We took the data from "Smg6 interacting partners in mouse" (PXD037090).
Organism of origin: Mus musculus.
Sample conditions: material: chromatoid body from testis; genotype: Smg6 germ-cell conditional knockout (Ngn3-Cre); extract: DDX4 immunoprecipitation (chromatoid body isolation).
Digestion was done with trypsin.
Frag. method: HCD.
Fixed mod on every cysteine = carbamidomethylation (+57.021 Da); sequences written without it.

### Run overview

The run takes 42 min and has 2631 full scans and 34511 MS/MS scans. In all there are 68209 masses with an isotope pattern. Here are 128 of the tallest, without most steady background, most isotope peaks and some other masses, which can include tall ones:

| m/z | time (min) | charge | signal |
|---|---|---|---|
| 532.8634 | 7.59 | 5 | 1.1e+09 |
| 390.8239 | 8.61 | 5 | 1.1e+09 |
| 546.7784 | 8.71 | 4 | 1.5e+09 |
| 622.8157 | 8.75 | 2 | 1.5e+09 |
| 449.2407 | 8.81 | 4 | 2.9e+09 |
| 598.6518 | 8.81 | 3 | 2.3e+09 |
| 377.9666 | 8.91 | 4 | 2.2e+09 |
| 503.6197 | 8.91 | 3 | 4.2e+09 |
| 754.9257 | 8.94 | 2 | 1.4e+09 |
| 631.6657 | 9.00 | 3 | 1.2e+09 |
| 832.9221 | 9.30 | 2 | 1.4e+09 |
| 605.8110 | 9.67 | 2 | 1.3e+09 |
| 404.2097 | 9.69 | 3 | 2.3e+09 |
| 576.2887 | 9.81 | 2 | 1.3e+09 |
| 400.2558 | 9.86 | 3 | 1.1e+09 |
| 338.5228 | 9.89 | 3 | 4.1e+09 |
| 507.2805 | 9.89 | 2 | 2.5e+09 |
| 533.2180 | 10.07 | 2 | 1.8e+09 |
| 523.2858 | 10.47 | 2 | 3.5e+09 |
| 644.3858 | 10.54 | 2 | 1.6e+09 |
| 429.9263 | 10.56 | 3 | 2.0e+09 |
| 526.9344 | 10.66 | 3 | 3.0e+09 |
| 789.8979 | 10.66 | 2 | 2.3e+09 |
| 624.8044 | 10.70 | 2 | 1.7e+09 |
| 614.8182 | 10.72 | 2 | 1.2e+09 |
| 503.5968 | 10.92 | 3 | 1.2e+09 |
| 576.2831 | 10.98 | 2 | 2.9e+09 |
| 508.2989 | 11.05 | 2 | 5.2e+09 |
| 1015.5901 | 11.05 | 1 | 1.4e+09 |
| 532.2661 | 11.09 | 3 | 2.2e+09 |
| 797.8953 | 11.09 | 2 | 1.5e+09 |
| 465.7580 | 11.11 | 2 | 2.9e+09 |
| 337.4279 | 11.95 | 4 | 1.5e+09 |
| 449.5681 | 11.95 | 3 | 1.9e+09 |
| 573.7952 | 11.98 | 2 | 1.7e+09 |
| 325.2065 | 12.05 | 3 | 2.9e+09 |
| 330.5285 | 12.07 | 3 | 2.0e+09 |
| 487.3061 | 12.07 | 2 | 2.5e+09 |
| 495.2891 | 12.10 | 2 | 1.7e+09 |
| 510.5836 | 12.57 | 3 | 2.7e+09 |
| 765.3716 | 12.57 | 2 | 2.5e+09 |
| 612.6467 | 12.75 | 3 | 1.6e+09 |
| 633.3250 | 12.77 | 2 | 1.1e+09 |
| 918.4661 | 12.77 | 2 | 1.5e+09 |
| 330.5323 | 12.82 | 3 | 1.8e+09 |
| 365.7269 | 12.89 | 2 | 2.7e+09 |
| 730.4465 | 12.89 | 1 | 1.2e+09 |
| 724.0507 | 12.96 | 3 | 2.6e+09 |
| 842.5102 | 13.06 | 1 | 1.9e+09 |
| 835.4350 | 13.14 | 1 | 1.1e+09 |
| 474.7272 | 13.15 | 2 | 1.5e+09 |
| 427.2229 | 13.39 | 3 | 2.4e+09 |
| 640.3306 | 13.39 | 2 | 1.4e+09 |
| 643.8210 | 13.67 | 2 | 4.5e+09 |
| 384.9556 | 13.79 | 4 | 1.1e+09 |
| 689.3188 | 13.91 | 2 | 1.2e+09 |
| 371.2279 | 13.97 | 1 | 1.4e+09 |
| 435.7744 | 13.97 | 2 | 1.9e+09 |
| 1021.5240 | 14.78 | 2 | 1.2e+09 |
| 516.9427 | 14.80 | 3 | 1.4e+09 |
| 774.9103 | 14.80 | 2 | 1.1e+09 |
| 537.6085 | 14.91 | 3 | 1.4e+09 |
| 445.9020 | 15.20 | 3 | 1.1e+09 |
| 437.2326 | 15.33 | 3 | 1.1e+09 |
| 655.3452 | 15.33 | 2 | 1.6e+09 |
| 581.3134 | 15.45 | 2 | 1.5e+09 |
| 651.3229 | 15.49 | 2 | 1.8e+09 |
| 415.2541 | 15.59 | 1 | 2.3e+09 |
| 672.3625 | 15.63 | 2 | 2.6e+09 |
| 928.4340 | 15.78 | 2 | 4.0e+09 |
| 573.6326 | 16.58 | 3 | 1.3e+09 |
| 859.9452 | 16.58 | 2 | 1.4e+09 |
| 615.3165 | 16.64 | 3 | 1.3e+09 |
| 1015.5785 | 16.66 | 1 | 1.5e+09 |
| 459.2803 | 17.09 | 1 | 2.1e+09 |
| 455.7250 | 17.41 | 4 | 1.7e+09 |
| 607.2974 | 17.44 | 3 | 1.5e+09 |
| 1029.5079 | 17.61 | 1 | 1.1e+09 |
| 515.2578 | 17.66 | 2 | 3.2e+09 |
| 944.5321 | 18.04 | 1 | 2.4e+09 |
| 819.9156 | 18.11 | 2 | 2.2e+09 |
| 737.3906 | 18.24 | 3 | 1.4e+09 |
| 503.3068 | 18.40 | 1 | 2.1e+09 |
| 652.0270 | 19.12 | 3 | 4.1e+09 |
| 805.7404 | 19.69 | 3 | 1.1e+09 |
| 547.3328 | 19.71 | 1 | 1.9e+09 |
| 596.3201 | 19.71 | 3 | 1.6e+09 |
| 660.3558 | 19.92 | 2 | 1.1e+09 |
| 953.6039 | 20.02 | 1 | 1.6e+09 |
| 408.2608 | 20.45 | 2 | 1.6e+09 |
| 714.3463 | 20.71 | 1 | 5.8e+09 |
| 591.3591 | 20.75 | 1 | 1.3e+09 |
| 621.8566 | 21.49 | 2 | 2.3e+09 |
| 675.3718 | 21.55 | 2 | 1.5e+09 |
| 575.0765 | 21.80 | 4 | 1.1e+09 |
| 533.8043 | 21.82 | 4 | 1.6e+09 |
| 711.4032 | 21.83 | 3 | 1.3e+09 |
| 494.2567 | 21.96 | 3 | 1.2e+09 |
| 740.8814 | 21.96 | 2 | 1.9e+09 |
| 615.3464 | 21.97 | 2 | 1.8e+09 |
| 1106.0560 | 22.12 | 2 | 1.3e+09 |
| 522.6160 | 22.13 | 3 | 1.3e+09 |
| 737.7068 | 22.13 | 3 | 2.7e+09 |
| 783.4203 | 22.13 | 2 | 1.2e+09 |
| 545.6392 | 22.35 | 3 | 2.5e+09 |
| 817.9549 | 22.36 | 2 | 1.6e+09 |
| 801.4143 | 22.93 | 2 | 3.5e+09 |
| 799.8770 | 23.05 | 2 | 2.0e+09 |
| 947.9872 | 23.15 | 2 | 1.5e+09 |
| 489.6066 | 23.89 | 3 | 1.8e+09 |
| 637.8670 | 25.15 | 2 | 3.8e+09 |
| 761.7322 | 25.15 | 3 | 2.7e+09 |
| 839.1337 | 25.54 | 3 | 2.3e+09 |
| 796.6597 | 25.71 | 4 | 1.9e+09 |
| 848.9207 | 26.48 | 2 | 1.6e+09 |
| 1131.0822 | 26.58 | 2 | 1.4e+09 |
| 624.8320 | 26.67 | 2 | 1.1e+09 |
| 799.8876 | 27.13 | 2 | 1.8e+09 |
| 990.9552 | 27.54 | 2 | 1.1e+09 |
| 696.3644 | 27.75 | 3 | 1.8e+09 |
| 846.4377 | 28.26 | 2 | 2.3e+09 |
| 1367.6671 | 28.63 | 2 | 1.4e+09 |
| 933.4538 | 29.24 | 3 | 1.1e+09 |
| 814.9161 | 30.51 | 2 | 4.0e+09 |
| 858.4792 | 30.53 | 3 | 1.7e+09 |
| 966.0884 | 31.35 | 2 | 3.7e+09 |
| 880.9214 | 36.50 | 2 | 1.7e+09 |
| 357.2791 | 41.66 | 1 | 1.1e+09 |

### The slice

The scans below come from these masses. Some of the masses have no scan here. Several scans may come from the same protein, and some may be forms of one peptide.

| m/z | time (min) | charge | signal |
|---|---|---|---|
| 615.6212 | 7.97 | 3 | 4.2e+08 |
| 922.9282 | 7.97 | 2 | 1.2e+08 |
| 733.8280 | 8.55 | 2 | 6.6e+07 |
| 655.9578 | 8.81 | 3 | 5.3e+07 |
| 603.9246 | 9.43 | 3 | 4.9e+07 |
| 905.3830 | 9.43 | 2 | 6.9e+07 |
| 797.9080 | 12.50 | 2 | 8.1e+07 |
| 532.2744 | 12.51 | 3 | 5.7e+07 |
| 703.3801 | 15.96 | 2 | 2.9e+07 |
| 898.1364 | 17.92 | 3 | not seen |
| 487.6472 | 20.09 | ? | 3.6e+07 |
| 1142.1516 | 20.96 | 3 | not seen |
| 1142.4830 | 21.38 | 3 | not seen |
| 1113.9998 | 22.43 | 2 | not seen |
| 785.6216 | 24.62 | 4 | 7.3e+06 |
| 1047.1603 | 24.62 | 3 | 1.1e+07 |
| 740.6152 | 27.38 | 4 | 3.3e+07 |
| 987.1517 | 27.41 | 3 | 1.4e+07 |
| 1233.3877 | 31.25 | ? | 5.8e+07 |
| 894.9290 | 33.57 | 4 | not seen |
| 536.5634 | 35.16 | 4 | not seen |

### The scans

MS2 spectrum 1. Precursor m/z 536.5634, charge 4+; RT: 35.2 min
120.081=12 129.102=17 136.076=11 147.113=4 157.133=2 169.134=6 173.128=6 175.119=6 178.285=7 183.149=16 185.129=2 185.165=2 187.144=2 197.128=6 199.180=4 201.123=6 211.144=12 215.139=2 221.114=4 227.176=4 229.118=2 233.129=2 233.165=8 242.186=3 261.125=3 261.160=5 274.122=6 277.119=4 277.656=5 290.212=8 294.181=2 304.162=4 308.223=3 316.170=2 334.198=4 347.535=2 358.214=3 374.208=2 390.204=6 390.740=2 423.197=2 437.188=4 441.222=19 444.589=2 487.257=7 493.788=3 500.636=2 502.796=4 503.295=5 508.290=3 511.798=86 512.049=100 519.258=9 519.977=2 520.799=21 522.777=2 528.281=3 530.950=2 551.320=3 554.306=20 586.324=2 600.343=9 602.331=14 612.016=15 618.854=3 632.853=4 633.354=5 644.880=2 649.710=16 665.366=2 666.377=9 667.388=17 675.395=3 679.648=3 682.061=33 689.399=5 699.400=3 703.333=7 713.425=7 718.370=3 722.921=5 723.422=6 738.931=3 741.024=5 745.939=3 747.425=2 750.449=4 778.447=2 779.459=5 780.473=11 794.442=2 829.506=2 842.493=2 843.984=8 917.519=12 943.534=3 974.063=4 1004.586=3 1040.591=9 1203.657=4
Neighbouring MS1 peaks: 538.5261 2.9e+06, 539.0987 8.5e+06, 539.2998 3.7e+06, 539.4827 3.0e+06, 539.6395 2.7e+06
Sequence: VPLFEILKYPYLLLHER
Confidence: secure, 99%
Protein: Probable helicase senataxin (Setx, A2AKX3)
Annotation:
175.119 y1
304.162 y2
441.222 y3
221.114 y3(2+)
554.306 y4
277.656 y4(2+)
667.388 y5
334.198 y5(2+)
780.473 y6
390.740 y6(2+)
943.534 y7
1040.591 y8
520.799 y8(2+)
347.535 y8(3+)
1203.657 y9
602.331 y9(2+)
666.377 y10(2+)
444.589 y10(3+)
722.921 y11(2+)
779.459 y12(2+)
519.977 y12(3+)
843.984 y13(2+)
917.519 y14(2+)
612.016 y14(3+)
974.063 y15(2+)
649.710 y15(3+)
682.061 y16(3+)
197.128 b2
586.324 b5
738.931 b12(2+)
511.798 y8-H2O(2+)
169.134 a2
183.149 int. PL-CO
199.180 int. IL-CO
211.144 int. PL
227.176 int. IL
233.129 int. YP-CO
233.165 int. LF-CO
242.186 int. LK
261.125 int. YP
261.160 int. LF
277.119 int. FE
358.214 int. PLF
374.208 int. PYL
390.204 int. LFE
487.257 int. PLFE
600.343 int. PLFEI
713.425 int. PLFEIL
120.081 immonium F
136.076 immonium Y
723.422 y11(2+)+i

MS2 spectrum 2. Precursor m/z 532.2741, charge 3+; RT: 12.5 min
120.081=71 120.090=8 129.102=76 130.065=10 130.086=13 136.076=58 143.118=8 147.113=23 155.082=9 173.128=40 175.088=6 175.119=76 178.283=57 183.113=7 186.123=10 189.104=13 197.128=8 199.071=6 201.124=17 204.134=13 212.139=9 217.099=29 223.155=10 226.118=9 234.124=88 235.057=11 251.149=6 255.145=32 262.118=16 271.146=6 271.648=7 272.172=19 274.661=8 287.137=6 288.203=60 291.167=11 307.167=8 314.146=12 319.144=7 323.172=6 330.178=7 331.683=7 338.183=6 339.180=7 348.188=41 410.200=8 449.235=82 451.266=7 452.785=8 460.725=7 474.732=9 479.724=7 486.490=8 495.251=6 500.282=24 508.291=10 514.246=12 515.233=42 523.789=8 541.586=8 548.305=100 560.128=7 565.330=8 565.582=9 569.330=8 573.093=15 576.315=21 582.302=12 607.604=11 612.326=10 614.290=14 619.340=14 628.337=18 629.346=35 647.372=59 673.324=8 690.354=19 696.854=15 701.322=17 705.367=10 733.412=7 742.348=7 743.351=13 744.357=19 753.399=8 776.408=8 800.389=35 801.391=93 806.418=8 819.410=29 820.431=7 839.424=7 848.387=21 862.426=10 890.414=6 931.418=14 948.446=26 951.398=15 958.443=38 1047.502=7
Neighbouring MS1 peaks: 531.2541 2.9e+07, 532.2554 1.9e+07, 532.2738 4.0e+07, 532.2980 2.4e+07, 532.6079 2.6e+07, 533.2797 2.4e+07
Sequence: GGYKGLNEEVVTGSGK
Confidence: secure, 99%
Protein: ATP-dependent RNA helicase DDX4 (Ddx4, Q61496)
Annotation:
147.113 y1
204.134 y2
291.167 y3
348.188 y4
449.235 y5
548.305 y6
647.372 y7
776.408 y8
576.315 b6
690.354 b7
819.410 b8
410.200 b8(2+)
948.446 b9
474.732 b9(2+)
1047.502 b10
129.102 y1-H2O
130.086 y1-NH3
186.123 y2-H2O
330.178 y4-H2O
673.324 b7-NH3
801.391 b8-H2O
931.418 b9-NH3
136.076 immonium Y

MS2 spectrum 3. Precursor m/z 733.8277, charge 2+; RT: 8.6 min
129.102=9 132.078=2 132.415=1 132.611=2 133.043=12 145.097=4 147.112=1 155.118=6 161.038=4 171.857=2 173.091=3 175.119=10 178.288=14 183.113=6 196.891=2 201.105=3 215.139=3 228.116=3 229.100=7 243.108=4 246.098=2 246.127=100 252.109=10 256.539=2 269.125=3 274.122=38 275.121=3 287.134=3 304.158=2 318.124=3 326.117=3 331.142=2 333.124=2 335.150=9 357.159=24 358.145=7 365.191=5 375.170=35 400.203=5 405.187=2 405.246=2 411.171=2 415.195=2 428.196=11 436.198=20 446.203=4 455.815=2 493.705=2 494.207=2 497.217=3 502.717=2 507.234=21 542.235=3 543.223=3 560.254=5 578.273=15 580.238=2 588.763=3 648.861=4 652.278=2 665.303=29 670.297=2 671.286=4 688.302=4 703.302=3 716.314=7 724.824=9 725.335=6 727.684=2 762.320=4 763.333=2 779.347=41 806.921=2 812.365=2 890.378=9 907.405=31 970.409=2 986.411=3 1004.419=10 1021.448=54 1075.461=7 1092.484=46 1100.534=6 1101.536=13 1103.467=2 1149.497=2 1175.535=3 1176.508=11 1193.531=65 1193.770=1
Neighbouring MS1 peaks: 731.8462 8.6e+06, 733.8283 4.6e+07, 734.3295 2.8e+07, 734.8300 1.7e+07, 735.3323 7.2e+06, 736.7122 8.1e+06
Sequence: CLTANQNSAATCR
Confidence: secure, 99%
Protein: Probable helicase senataxin (Setx, A2AKX3)
Annotation:
175.119 y1
335.150 y2
436.198 y3
507.234 y4
578.273 y5
665.303 y6
779.347 y7
907.405 y8
1021.448 y9
1092.484 y10
1193.531 y11
274.122 b2
375.170 b3
446.203 b4
560.254 b5
688.302 b6
318.124 y2-NH3
762.320 y7-NH3
890.378 y8-NH3
1004.419 y9-NH3
502.717 y9-NH3(2+)
1075.461 y10-NH3
1176.508 y11-NH3
357.159 b3-H2O
428.196 b4-H2O
542.235 b5-H2O
543.223 b5-NH3
670.297 b6-H2O
671.286 b6-NH3
133.043 a1
246.127 a2
724.824 precursor-H2O(2+)
145.097 int. TA-CO
173.091 int. TA
215.139 int. LT
243.108 int. NQ
269.125 int. TAN-H2O
287.134 int. TAN
333.124 int. ATC
415.195 int. TANQ

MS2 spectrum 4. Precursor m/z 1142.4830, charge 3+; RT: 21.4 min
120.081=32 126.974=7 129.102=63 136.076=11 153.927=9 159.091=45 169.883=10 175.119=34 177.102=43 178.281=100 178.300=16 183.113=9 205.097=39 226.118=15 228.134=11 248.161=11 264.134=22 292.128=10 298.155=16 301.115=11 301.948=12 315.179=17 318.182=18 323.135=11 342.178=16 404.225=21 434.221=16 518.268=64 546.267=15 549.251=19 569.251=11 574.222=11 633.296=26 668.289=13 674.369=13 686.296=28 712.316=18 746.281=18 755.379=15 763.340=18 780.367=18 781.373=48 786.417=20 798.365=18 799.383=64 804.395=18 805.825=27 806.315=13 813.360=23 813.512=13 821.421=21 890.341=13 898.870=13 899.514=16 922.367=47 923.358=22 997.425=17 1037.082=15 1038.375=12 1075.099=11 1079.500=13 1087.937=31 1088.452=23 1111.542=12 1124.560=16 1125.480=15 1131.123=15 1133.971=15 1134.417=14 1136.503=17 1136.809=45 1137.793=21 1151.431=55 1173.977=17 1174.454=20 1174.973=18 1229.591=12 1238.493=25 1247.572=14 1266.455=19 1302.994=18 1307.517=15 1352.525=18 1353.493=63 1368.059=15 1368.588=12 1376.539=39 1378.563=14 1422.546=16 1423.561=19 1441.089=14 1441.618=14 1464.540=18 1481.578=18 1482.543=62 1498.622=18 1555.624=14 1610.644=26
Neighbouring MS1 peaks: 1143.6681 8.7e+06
Sequence: GFLNNKFEEGDSSGFWKESN[Deamidated]NDCEDNQTR
Confidence: secure, 98%
Protein: ATP-dependent RNA helicase DDX4 (Ddx4, Q61496)
Annotation:
175.119 y1
404.225 y3
518.268 y4
633.296 y5
922.367 y7
1151.431 y9
1266.455 y10
1353.493 y11
1482.543 y12
1610.644 y13
805.825 y13(2+)
898.870 y14(2+)
1087.937 y18(2+)
1173.977 y20(2+)
1238.493 y21(2+)
1302.994 y22(2+)
1376.539 y23(2+)
205.097 b2
318.182 b3
546.267 b5
674.369 b6
821.421 b7
1079.500 b9
1134.417 y9-NH3
1464.540 y12-H2O
890.341 y14-NH3(2+)
804.395 b7-NH3
177.102 a2
1136.809 precursor-NH3(3+)
228.134 int. LN
292.128 int. SGF
315.179 int. WK
342.178 int. LNN
120.081 immonium F
159.091 immonium W

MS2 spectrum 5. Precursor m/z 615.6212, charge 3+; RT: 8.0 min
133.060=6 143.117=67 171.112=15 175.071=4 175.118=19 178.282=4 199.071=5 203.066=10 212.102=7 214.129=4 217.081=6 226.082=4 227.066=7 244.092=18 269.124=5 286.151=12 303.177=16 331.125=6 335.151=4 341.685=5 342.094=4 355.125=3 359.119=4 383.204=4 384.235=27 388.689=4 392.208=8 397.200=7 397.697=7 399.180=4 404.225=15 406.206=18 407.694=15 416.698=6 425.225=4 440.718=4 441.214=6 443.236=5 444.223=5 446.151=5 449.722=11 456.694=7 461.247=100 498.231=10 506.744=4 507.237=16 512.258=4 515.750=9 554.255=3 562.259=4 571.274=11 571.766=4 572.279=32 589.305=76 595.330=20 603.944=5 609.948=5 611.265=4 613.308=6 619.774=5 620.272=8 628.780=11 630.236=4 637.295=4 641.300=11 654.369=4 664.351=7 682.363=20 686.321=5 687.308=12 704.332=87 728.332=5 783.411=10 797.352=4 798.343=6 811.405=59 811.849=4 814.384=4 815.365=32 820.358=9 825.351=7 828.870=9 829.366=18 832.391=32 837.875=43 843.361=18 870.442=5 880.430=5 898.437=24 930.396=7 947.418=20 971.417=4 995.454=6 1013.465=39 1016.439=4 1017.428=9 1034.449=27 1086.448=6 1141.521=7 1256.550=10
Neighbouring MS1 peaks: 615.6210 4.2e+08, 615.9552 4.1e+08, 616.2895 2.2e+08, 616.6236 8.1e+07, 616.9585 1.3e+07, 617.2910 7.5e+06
Sequence: GLGRPNSESDQDQGTQR
Confidence: secure, 99%
Protein: ATP-dependent RNA helicase DDX4 (Ddx4, Q61496)
Annotation:
175.118 y1
303.177 y2
404.225 y3
461.247 y4
589.305 y5
704.332 y6
832.391 y7
416.698 y7(2+)
947.418 y8
1034.449 y9
837.875 y15(2+)
171.112 b2
384.235 b4
595.330 b6
682.363 b7
341.685 b7(2+)
811.405 b8
406.206 b8(2+)
898.437 b9
449.722 b9(2+)
1013.465 b10
507.237 b10(2+)
1141.521 b11
1256.550 b12
628.780 b12(2+)
286.151 y2-NH3
443.236 y4-H2O
444.223 y4-NH3
572.279 y5-NH3
686.321 y6-H2O
687.308 y6-NH3
814.384 y7-H2O
815.365 y7-NH3
407.694 y7-H2O(2+)
930.396 y8-NH3
1016.439 y9-H2O
1017.428 y9-NH3
828.870 y15-H2O(2+)
829.366 y15-NH3(2+)
664.351 b7-H2O
397.200 b8-H2O(2+)
397.697 b8-NH3(2+)
880.430 b9-H2O
440.718 b9-H2O(2+)
441.214 b9-NH3(2+)
995.454 b10-H2O
498.231 b10-H2O(2+)
562.259 b11-H2O(2+)
619.774 b12-H2O(2+)
143.117 a2
654.369 a7
783.411 a8
870.442 a9
609.948 precursor-NH3(3+)
175.071 int. SD-CO
199.071 int. SE-H2O
203.066 int. SD
212.102 int. PN
214.129 int. GR
217.081 int. SE
244.092 int. DQ
331.125 int. NSE
359.119 int. DQD
425.225 int. GRPN
446.151 int. SDQD
630.236 int. PNSESD
620.272 b12-H2O(2+)+i

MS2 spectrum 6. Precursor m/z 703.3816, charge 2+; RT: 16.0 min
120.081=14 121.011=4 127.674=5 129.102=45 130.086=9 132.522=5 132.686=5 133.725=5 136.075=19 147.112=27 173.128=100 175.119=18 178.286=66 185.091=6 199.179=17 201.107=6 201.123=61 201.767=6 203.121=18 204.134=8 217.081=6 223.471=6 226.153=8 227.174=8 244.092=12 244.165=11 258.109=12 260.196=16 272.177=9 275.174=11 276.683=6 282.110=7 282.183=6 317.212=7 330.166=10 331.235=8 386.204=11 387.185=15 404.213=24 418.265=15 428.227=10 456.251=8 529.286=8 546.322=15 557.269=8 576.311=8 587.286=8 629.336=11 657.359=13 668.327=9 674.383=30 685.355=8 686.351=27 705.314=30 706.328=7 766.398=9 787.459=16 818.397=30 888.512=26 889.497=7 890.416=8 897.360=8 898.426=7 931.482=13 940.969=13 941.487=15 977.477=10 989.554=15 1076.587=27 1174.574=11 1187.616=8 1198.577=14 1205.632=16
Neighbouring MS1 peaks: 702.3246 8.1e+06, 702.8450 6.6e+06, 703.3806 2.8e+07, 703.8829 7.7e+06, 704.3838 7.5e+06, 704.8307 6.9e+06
Sequence: SLESTTLQQSALK
Confidence: secure, 99%
Protein: Probable helicase senataxin (Setx, A2AKX3)
Annotation:
147.112 y1
260.196 y2
331.235 y3
418.265 y4
546.322 y5
674.383 y6
787.459 y7
888.512 y8
989.554 y9
1076.587 y10
1205.632 y11
201.123 b2
330.166 b3
129.102 y1-H2O
130.086 y1-NH3
657.359 y6-NH3
1187.616 y11-H2O
173.128 a2

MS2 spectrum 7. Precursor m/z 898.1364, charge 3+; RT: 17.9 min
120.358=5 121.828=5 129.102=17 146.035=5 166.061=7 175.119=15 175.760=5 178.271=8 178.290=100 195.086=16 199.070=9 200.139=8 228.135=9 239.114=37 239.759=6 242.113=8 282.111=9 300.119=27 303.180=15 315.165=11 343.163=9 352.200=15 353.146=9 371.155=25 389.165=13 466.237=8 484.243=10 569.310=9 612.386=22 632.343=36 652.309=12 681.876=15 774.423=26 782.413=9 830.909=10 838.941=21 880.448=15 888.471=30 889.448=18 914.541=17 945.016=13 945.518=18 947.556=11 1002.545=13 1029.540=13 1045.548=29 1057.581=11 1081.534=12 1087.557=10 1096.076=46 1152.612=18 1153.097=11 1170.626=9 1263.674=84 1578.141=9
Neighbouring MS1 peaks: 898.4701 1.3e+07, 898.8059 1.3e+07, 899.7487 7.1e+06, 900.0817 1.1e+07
Sequence: ESTALTSNLVEGQVPHDSSKPLVAGR
Confidence: secure, 99%
Protein: Probable helicase senataxin (Setx, A2AKX3)
Annotation:
175.119 y1
303.180 y3
612.386 y6
914.541 y9
1263.674 y12
632.343 y12(2+)
681.876 y13(2+)
774.423 y15(2+)
838.941 y16(2+)
888.471 y17(2+)
945.016 y18(2+)
1045.548 y20(2+)
1096.076 y21(2+)
1152.612 y22(2+)
389.165 b4
1087.557 y21-NH3(2+)
199.070 b2-H2O
300.119 b3-H2O
371.155 b4-H2O
484.243 b5-H2O
200.139 int. NL-CO
228.135 int. NL
315.165 int. SNL
945.518 y18(2+)+i

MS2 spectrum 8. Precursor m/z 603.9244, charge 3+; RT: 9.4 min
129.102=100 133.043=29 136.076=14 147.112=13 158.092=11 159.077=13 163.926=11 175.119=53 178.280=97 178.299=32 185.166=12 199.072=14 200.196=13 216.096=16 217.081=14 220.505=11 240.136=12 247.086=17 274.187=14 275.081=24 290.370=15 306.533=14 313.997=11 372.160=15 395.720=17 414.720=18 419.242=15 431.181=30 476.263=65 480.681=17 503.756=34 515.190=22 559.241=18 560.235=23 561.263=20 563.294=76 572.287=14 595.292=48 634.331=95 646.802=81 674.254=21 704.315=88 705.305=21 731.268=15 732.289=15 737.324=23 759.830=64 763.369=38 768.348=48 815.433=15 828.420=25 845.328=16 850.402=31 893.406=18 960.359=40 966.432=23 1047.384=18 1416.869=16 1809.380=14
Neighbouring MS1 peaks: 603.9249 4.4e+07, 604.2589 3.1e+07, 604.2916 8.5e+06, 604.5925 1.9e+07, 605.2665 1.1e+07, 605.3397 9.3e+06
Sequence: RGGCQDGNDSEASGPFR
Confidence: secure, 99%
Protein: ATP-dependent RNA helicase DDX4 (Ddx4, Q61496)
Annotation:
175.119 y1
419.242 y3
476.263 y4
563.294 y5
634.331 y6
763.369 y7
850.402 y8
431.181 b4
216.096 b4(2+)
559.241 b5
674.254 b6
845.328 b8
960.359 b9
480.681 b9(2+)
1047.384 b10
158.092 y1-NH3
560.235 y11-NH3(2+)
515.190 b10-H2O(2+)
275.081 int. GGC
133.043 immonium C(cam)

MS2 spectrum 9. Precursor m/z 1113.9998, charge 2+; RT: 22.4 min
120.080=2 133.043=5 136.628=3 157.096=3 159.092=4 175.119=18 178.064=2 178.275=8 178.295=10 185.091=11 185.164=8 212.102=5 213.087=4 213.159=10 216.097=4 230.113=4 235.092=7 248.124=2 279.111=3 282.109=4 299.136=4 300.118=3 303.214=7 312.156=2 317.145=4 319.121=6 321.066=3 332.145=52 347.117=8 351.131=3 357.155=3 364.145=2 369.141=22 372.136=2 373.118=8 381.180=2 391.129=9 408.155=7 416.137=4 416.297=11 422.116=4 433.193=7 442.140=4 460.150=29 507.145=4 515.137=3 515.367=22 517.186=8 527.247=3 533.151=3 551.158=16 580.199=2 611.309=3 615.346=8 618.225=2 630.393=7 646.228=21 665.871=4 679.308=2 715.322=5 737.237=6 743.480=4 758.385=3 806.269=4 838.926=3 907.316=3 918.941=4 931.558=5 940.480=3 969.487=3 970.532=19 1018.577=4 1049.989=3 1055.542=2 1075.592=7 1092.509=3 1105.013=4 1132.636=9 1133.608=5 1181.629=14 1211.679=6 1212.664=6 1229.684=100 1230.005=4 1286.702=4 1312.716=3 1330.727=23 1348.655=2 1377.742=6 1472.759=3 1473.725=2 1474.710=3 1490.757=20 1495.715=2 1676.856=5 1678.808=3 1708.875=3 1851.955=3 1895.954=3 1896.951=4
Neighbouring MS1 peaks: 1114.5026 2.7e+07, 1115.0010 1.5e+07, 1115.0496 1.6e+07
Sequence: [Acetyl]-STCCWCTPGGSSTIDVLKR
Confidence: secure, 99%
Protein: Probable helicase senataxin (Setx, A2AKX3)
Annotation:
175.119 y1
303.214 y2
416.297 y3
515.367 y4
630.393 y5
743.480 y6
931.558 y8
1018.577 y9
1132.636 y11
1229.684 y12
615.346 y12(2+)
1330.727 y13
665.871 y13(2+)
1490.757 y14
1676.856 y15
838.926 y15(2+)
918.941 y16(2+)
391.129 b3
551.158 b4
737.237 b5
1211.679 y12-H2O
1212.664 y12-NH3
1312.716 y13-H2O
1472.759 y14-H2O
1473.725 y14-NH3
213.087 b2-H2O
373.118 b3-H2O
533.151 b4-H2O
212.102 int. PGG
299.136 int. PGGS
319.121 int. CW-CO
321.066 int. CC
347.117 int. CW
422.116 int. TCC
507.145 int. CCW
133.043 immonium C(cam)
159.092 immonium W
Probable co-eluting peptide: LVFPERIDPNPVDSQSTPSE, 2+, precursor 1114.05. Ions: b2 213.159, y2 235.092, y3 332.145, y4 433.193, b8 970.532, b10 1181.629, b17 1895.954

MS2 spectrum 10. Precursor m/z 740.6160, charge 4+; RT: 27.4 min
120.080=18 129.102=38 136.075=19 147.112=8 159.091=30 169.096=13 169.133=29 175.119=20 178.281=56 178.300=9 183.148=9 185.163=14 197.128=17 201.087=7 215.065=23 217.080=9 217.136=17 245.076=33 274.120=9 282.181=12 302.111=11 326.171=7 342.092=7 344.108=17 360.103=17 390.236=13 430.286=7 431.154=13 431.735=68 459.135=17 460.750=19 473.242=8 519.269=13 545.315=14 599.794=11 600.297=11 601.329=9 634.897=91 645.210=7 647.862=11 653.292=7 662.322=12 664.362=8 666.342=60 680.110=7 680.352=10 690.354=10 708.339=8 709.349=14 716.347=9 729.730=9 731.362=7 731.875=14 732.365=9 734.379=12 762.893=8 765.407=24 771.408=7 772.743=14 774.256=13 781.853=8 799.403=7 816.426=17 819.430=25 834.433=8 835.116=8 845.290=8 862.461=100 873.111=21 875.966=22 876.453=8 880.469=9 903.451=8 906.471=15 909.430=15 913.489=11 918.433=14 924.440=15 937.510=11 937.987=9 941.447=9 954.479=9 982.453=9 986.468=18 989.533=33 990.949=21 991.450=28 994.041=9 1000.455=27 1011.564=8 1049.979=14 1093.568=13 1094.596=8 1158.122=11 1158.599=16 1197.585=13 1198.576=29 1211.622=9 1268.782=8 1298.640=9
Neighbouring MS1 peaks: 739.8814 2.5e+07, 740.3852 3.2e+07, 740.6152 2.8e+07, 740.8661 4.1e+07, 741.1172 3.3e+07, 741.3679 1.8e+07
Sequence: [Acetyl]-GDEDWEAEILKPHVSSYVPVFEKDK
Confidence: secure, 99%
Protein: ATP-dependent RNA helicase DDX4 (Ddx4, Q61496)
Annotation:
147.112 y1
390.236 y3
519.269 y4
666.342 y5
765.407 y6
862.461 y7
431.735 y7(2+)
1211.622 y10
1298.640 y11
816.426 y14(2+)
880.469 y15(2+)
1158.122 y20(2+)
834.433 y21(3+)
215.065 b2
344.108 b3
459.135 b4
645.210 b5
774.256 b6
845.290 b7
781.853 b13(2+)
918.433 b16(2+)
129.102 y1-H2O
690.354 y12-H2O(2+)
909.430 b16-H2O(2+)
990.949 b17-H2O(2+)
991.450 b17-NH3(2+)
342.092 int. DED-H2O
360.103 int. DED
431.154 int. EDW
601.329 int. PVFEK
120.080 immonium F
136.075 immonium Y
159.091 immonium W

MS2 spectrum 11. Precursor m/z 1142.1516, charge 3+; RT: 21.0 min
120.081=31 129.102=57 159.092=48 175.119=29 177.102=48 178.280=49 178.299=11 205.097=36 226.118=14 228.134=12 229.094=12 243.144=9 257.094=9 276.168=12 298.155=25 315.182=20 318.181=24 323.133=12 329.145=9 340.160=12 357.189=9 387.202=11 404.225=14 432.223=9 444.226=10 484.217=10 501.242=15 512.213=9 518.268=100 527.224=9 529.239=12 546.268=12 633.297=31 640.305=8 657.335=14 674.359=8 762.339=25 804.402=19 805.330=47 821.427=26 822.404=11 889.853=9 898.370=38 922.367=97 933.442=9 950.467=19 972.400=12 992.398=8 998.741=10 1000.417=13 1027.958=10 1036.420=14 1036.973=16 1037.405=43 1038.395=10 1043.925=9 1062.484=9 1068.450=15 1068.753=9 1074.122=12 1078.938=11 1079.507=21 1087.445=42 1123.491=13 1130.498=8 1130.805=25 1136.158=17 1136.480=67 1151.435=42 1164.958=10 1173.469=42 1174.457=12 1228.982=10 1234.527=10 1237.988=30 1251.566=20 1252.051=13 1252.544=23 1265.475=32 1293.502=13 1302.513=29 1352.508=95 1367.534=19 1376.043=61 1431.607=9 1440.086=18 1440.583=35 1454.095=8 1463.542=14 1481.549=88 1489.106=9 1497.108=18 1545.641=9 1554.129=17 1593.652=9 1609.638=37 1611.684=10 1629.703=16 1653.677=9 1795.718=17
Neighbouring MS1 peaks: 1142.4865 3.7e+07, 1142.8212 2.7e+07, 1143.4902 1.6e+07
Relative to scan 4, this peptide measures about 0.99 Da lighter. The peaks in common include scan 4's b7, b9, y1, y3, y4, y5, y7 and y9. Shifted by that mass, divided by the ion's charge: that scan's y10 to 1265.475, y11 to 1352.508, y12 to 1481.549, y13 to 1609.638, y13(2+) to 805.330.
Sequence: GFLNNKFEEGDSSGFWKESNNDCEDNQTR
Confidence: secure, 99%
Protein: ATP-dependent RNA helicase DDX4 (Ddx4, Q61496)
Annotation:
175.119 y1
276.168 y2
404.225 y3
518.268 y4
633.297 y5
762.339 y6
922.367 y7
1037.405 y8
1151.435 y9
1265.475 y10
1352.508 y11
1481.549 y12
1609.638 y13
805.330 y13(2+)
1795.718 y14
898.370 y14(2+)
1000.417 y16(2+)
1043.925 y17(2+)
1087.445 y18(2+)
1173.469 y20(2+)
1237.988 y21(2+)
1302.513 y22(2+)
1376.043 y23(2+)
1440.086 y24(2+)
1497.108 y25(2+)
1554.129 y26(2+)
1036.420 y26(3+)
1074.122 y27(3+)
205.097 b2
318.181 b3
432.223 b4
546.268 b5
674.359 b6
821.427 b7
950.467 b8
1079.507 b9
1251.566 b11
1629.703 b15
1036.973 b18(2+)
1252.051 b22(2+)
1454.095 b25(2+)
387.202 y3-NH3
501.242 y4-NH3
1463.542 y12-H2O
889.853 y14-NH3(2+)
1078.938 y18-NH3(2+)
1164.958 y20-NH3(2+)
1228.982 y21-H2O(2+)
1293.502 y22-H2O(2+)
1367.534 y23-NH3(2+)
1545.641 y26-NH3(2+)
529.239 b5-NH3
657.335 b6-NH3
804.402 b7-NH3
933.442 b8-NH3
1062.484 b9-NH3
1234.527 b11-NH3
1611.684 b15-H2O
1027.958 b18-H2O(2+)
177.102 a2
1136.158 precursor-H2O(3+)
1136.480 precursor-NH3(3+)
228.134 int. LN
229.094 int. NN
243.144 int. NK
315.182 int. WK
357.189 int. NNK
444.226 int. WKE
120.081 immonium F
159.092 immonium W
1252.544 b22(2+)+i
1440.583 y24(2+)+i

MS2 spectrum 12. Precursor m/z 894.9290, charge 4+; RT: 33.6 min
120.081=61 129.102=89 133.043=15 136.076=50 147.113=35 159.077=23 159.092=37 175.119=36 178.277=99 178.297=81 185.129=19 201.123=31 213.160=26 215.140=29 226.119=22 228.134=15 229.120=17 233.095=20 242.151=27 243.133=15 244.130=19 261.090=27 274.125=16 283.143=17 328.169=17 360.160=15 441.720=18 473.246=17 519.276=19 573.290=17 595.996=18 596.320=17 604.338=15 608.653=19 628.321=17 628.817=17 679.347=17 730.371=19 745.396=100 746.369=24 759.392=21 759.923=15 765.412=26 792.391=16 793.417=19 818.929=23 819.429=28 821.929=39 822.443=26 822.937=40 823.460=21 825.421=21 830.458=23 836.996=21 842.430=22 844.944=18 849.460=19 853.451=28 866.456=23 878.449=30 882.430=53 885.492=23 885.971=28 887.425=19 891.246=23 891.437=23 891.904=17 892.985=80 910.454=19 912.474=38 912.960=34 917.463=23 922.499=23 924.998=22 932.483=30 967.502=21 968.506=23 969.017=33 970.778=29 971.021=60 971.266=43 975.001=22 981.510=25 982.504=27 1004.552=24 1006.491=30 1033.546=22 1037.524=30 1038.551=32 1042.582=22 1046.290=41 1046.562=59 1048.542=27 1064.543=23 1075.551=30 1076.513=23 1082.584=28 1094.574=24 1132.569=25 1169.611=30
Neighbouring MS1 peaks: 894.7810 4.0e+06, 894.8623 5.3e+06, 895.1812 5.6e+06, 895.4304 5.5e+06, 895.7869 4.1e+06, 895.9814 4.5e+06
Sequence: MEQNNCSFQVFDKYPGIYLFLVHPNEMVR picked at isotope +1
Confidence: probable, 85%
Protein: Probable helicase senataxin (Setx, A2AKX3)
Annotation:
175.119 y1
882.430 y7
441.720 y7(2+)
981.510 y8
1094.574 y9
759.392 y12(2+)
892.985 y15(2+)
1038.551 y17(2+)
1169.611 y19(2+)
261.090 b2
233.095 a2
120.081 immonium F
133.043 immonium C(cam)
136.076 immonium Y

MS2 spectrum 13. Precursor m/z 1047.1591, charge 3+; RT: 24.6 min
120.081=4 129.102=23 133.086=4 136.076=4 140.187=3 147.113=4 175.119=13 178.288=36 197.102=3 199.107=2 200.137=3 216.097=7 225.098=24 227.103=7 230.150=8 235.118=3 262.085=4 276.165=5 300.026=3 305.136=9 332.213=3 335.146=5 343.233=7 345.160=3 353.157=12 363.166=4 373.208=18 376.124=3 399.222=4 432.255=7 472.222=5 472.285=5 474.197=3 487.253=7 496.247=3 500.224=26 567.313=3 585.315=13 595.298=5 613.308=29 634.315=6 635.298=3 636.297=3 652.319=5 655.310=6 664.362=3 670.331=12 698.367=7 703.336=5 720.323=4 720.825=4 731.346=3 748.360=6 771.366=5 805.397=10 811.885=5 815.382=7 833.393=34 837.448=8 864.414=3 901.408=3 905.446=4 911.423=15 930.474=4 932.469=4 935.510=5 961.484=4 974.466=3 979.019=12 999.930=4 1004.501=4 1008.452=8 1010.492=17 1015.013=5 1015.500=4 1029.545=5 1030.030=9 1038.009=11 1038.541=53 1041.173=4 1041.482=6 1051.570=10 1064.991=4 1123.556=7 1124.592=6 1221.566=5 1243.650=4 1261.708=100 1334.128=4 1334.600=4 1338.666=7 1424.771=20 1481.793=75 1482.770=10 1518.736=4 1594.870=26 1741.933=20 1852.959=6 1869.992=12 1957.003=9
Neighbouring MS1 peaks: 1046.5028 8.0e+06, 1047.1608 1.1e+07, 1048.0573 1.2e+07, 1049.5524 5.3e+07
Sequence: TKLEPEPHFDDMVTCSQIVYNFNPEK picked at isotope +1
Confidence: secure, 99%
Protein: Probable helicase senataxin (Setx, A2AKX3)
Annotation:
147.113 y1
373.208 y3
487.253 y4
634.315 y5
748.360 y6
911.423 y7
1010.492 y8
1338.666 y11
230.150 b2
343.233 b3
698.367 b6
932.469 b8
655.310 b11(2+)
720.825 b12(2+)
1008.452 b17(2+)
1064.991 b18(2+)
129.102 y1-H2O
731.346 y6-NH3
276.165 b5-H2O(2+)
811.885 b14-H2O(2+)
999.930 b17-NH3(2+)
120.081 immonium F
136.076 immonium Y

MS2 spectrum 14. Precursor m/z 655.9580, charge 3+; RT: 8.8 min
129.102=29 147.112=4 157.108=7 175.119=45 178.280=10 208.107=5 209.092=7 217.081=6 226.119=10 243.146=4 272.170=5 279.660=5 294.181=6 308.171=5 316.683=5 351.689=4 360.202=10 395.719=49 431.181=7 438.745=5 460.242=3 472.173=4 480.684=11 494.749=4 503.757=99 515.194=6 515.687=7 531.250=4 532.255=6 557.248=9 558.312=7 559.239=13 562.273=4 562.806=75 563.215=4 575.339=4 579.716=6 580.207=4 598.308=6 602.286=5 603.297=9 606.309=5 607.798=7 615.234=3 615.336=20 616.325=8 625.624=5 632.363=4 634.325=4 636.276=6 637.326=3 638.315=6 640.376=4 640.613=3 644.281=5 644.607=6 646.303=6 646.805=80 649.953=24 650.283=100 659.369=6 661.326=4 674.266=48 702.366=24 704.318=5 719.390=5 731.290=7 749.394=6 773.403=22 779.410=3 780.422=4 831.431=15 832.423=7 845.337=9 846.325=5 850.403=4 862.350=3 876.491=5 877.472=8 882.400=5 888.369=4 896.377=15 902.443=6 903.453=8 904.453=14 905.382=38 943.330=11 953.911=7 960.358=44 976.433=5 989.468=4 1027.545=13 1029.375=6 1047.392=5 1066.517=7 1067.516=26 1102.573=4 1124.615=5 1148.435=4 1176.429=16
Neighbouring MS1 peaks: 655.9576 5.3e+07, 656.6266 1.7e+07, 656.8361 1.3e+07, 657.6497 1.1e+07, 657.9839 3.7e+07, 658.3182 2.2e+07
Against scan 8, the neutral mass is about 156.10 Da heavier. The peaks in common include scan 8's b4, b5, b6, b8, b9, b9(2+), b10 and y1. Shifted by that mass: scan 8's y3 to 575.339 (y4 here), y4 to 632.363 (y5 here), y5 to 719.390 (y6 here).
Sequence: RGGCQDGNDSEASGPFRR
Confidence: secure, 99%
Protein: ATP-dependent RNA helicase DDX4 (Ddx4, Q61496)
Annotation:
175.119 y1
575.339 y4
632.363 y5
316.683 y5(2+)
719.390 y6
360.202 y6(2+)
395.719 y7(2+)
460.242 y8(2+)
503.757 y9(2+)
646.805 y12(2+)
704.318 y13(2+)
905.382 y17(2+)
431.181 b4
559.239 b5
674.266 b6
731.290 b7
845.337 b8
960.358 b9
480.684 b9(2+)
1047.392 b10
1176.429 b11
896.377 b17(2+)
157.108 y1-H2O
558.312 y4-NH3
279.660 y4-NH3(2+)
615.336 y5-NH3
308.171 y5-NH3(2+)
702.366 y6-NH3
351.689 y6-NH3(2+)
773.403 y7-NH3
902.443 y8-NH3
989.468 y9-NH3
494.749 y9-H2O(2+)
943.330 b9-NH3
472.173 b9-NH3(2+)
1029.375 b10-H2O
515.194 b10-H2O(2+)
515.687 b10-NH3(2+)
579.716 b11-H2O(2+)
580.207 b11-NH3(2+)
615.234 b12-H2O(2+)
1148.435 a11
649.953 precursor-H2O(3+)
650.283 precursor-NH3(3+)
217.081 int. SE

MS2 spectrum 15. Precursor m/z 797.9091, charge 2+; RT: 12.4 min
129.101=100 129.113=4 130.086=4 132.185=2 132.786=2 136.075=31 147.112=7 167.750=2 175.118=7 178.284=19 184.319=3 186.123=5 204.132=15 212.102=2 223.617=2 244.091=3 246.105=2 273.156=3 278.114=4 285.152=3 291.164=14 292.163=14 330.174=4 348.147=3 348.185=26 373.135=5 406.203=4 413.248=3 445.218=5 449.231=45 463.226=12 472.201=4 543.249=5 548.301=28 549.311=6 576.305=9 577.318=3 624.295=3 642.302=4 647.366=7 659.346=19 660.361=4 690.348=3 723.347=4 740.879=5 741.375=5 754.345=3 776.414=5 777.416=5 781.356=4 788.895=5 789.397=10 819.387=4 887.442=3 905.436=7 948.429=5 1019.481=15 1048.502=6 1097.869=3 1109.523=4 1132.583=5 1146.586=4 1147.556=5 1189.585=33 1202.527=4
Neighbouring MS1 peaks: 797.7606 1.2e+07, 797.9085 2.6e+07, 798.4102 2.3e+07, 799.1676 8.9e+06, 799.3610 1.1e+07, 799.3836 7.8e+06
The same neutral mass as scan 2, at another charge and at about the same time. Recurring here: that scan's y1, y2, y3, y4, y5, y6, y7 and y8.
Sequence: GGYKGLNEEVVTGSGK
Confidence: secure, 99%
Protein: ATP-dependent RNA helicase DDX4 (Ddx4, Q61496)
Annotation:
147.112 y1
204.132 y2
291.164 y3
348.185 y4
449.231 y5
548.301 y6
647.366 y7
776.414 y8
905.436 y9
1019.481 y10
1132.583 y11
1189.585 y12
659.346 y13(2+)
740.879 y14(2+)
278.114 b3
406.203 b4
463.226 b5
576.305 b6
690.348 b7
819.387 b8
948.429 b9
1146.586 b11
129.101 y1-H2O
130.086 y1-NH3
186.123 y2-H2O
273.156 y3-H2O
330.174 y4-H2O
887.442 y9-H2O
445.218 b5-H2O
788.895 precursor-H2O(2+)
789.397 precursor-NH3(2+)
244.091 int. NE
246.105 int. TGS
285.152 int. GLN
292.163 int. YK
413.248 int. KGLN
472.201 int. NEEV
136.075 immonium Y
741.375 y14(2+)+i

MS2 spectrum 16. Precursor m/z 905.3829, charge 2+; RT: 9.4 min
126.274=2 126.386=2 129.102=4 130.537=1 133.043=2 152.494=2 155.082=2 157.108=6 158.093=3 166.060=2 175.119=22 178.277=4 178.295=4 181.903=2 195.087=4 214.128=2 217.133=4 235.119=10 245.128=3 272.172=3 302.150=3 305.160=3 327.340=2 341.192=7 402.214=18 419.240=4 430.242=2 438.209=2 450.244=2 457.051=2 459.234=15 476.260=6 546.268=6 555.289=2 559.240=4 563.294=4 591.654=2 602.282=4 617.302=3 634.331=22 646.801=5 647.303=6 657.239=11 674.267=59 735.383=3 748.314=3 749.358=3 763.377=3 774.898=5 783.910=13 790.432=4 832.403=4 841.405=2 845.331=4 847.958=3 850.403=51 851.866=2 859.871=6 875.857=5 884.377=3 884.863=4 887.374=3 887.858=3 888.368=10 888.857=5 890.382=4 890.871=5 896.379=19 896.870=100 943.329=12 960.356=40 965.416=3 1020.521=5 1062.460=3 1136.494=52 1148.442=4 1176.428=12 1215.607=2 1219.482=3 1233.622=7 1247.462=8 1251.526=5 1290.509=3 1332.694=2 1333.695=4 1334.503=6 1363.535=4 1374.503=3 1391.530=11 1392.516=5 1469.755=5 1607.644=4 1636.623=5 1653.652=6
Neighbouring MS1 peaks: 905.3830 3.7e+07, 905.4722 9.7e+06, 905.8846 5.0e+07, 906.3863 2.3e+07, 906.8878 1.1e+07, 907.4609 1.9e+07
The same neutral mass as scan 8, at another charge and at about the same time. The peaks in common include that scan's b9, y1, y3, y4, y5, y6, y7 and y8.
Sequence: RGGCQDGNDSEASGPFR
Confidence: secure, 99%
Protein: ATP-dependent RNA helicase DDX4 (Ddx4, Q61496)
Annotation:
175.119 y1
419.240 y3
476.260 y4
563.294 y5
634.331 y6
763.377 y7
850.403 y8
1136.494 y11
1251.526 y12
1653.652 y16
214.128 b2
559.240 b5
674.267 b6
845.331 b8
960.356 b9
1176.428 b11
1247.462 b12
1334.503 b13
1391.530 b14
157.108 y1-H2O
158.093 y1-NH3
305.160 y2-NH3
402.214 y3-NH3
459.234 y4-NH3
546.268 y5-NH3
617.302 y6-NH3
832.403 y8-H2O
1636.623 y16-NH3
657.239 b6-NH3
943.329 b9-NH3
1374.503 b14-NH3
1148.442 a11
1219.482 a12
1363.535 a14
896.379 precursor-H2O(2+)
896.870 precursor-NH3(2+)
155.082 int. GP
217.133 int. PF-CO
245.128 int. PF
302.150 int. GPF
133.043 immonium C(cam)

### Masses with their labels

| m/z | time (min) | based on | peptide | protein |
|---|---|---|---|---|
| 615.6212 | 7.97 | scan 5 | GLGRPNSESDQDQGTQR | Ddx4 |
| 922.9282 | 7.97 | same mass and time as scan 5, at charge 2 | GLGRPNSESDQDQGTQR | Ddx4 |
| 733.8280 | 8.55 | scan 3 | CLTANQNSAATCR | Setx |
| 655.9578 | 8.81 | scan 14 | RGGCQDGNDSEASGPFRR | Ddx4 |
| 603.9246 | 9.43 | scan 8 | RGGCQDGNDSEASGPFR | Ddx4 |
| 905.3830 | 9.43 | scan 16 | RGGCQDGNDSEASGPFR | Ddx4 |
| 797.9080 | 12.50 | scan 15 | GGYKGLNEEVVTGSGK | Ddx4 |
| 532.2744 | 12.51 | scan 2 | GGYKGLNEEVVTGSGK | Ddx4 |
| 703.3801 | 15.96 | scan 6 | SLESTTLQQSALK | Setx |
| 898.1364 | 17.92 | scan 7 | ESTALTSNLVEGQVPHDSSKPLVAGR | Setx |
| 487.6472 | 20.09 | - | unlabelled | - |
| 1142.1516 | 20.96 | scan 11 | GFLNNKFEEGDSSGFWKESNNDCEDNQTR | Ddx4 |
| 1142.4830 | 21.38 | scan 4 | GFLNNKFEEGDSSGFWKESN[Deamidated]NDCEDNQTR | Ddx4 |
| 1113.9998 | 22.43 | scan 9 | [Acetyl]-STCCWCTPGGSSTIDVLKR | Setx |
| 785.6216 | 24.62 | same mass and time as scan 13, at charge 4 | TKLEPEPHFDDMVTCSQIVYNFNPEK picked at isotope +1 | Setx |
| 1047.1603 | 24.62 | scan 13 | TKLEPEPHFDDMVTCSQIVYNFNPEK picked at isotope +1 | Setx |
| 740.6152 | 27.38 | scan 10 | [Acetyl]-GDEDWEAEILKPHVSSYVPVFEKDK | Ddx4 |
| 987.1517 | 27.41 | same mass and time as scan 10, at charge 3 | [Acetyl]-GDEDWEAEILKPHVSSYVPVFEKDK | Ddx4 |
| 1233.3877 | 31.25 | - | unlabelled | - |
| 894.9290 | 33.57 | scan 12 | MEQNNCSFQVFDKYPGIYLFLVHPNEMVR picked at isotope +1 | Setx |
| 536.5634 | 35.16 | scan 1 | VPLFEILKYPYLLLHER | Setx |

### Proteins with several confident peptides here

- Scans 1, 3, 6, 7, 9, 12 and 13: 7 peptides of Probable helicase senataxin (Setx, A2AKX3). These scans cover residues 2-20, 112-128, 140-168, 338-363, 921-946, 983-995 and 1594-1606 of its 2646 residues.
- Scans 2, 4, 5, 8, 10, 11, 14, 15 and 16: 6 peptides of ATP-dependent RNA helicase DDX4 (Ddx4, Q61496). These scans cover residues 2-26, 70-98, 105-122, 136-152 and 182-197 of its 702 residues.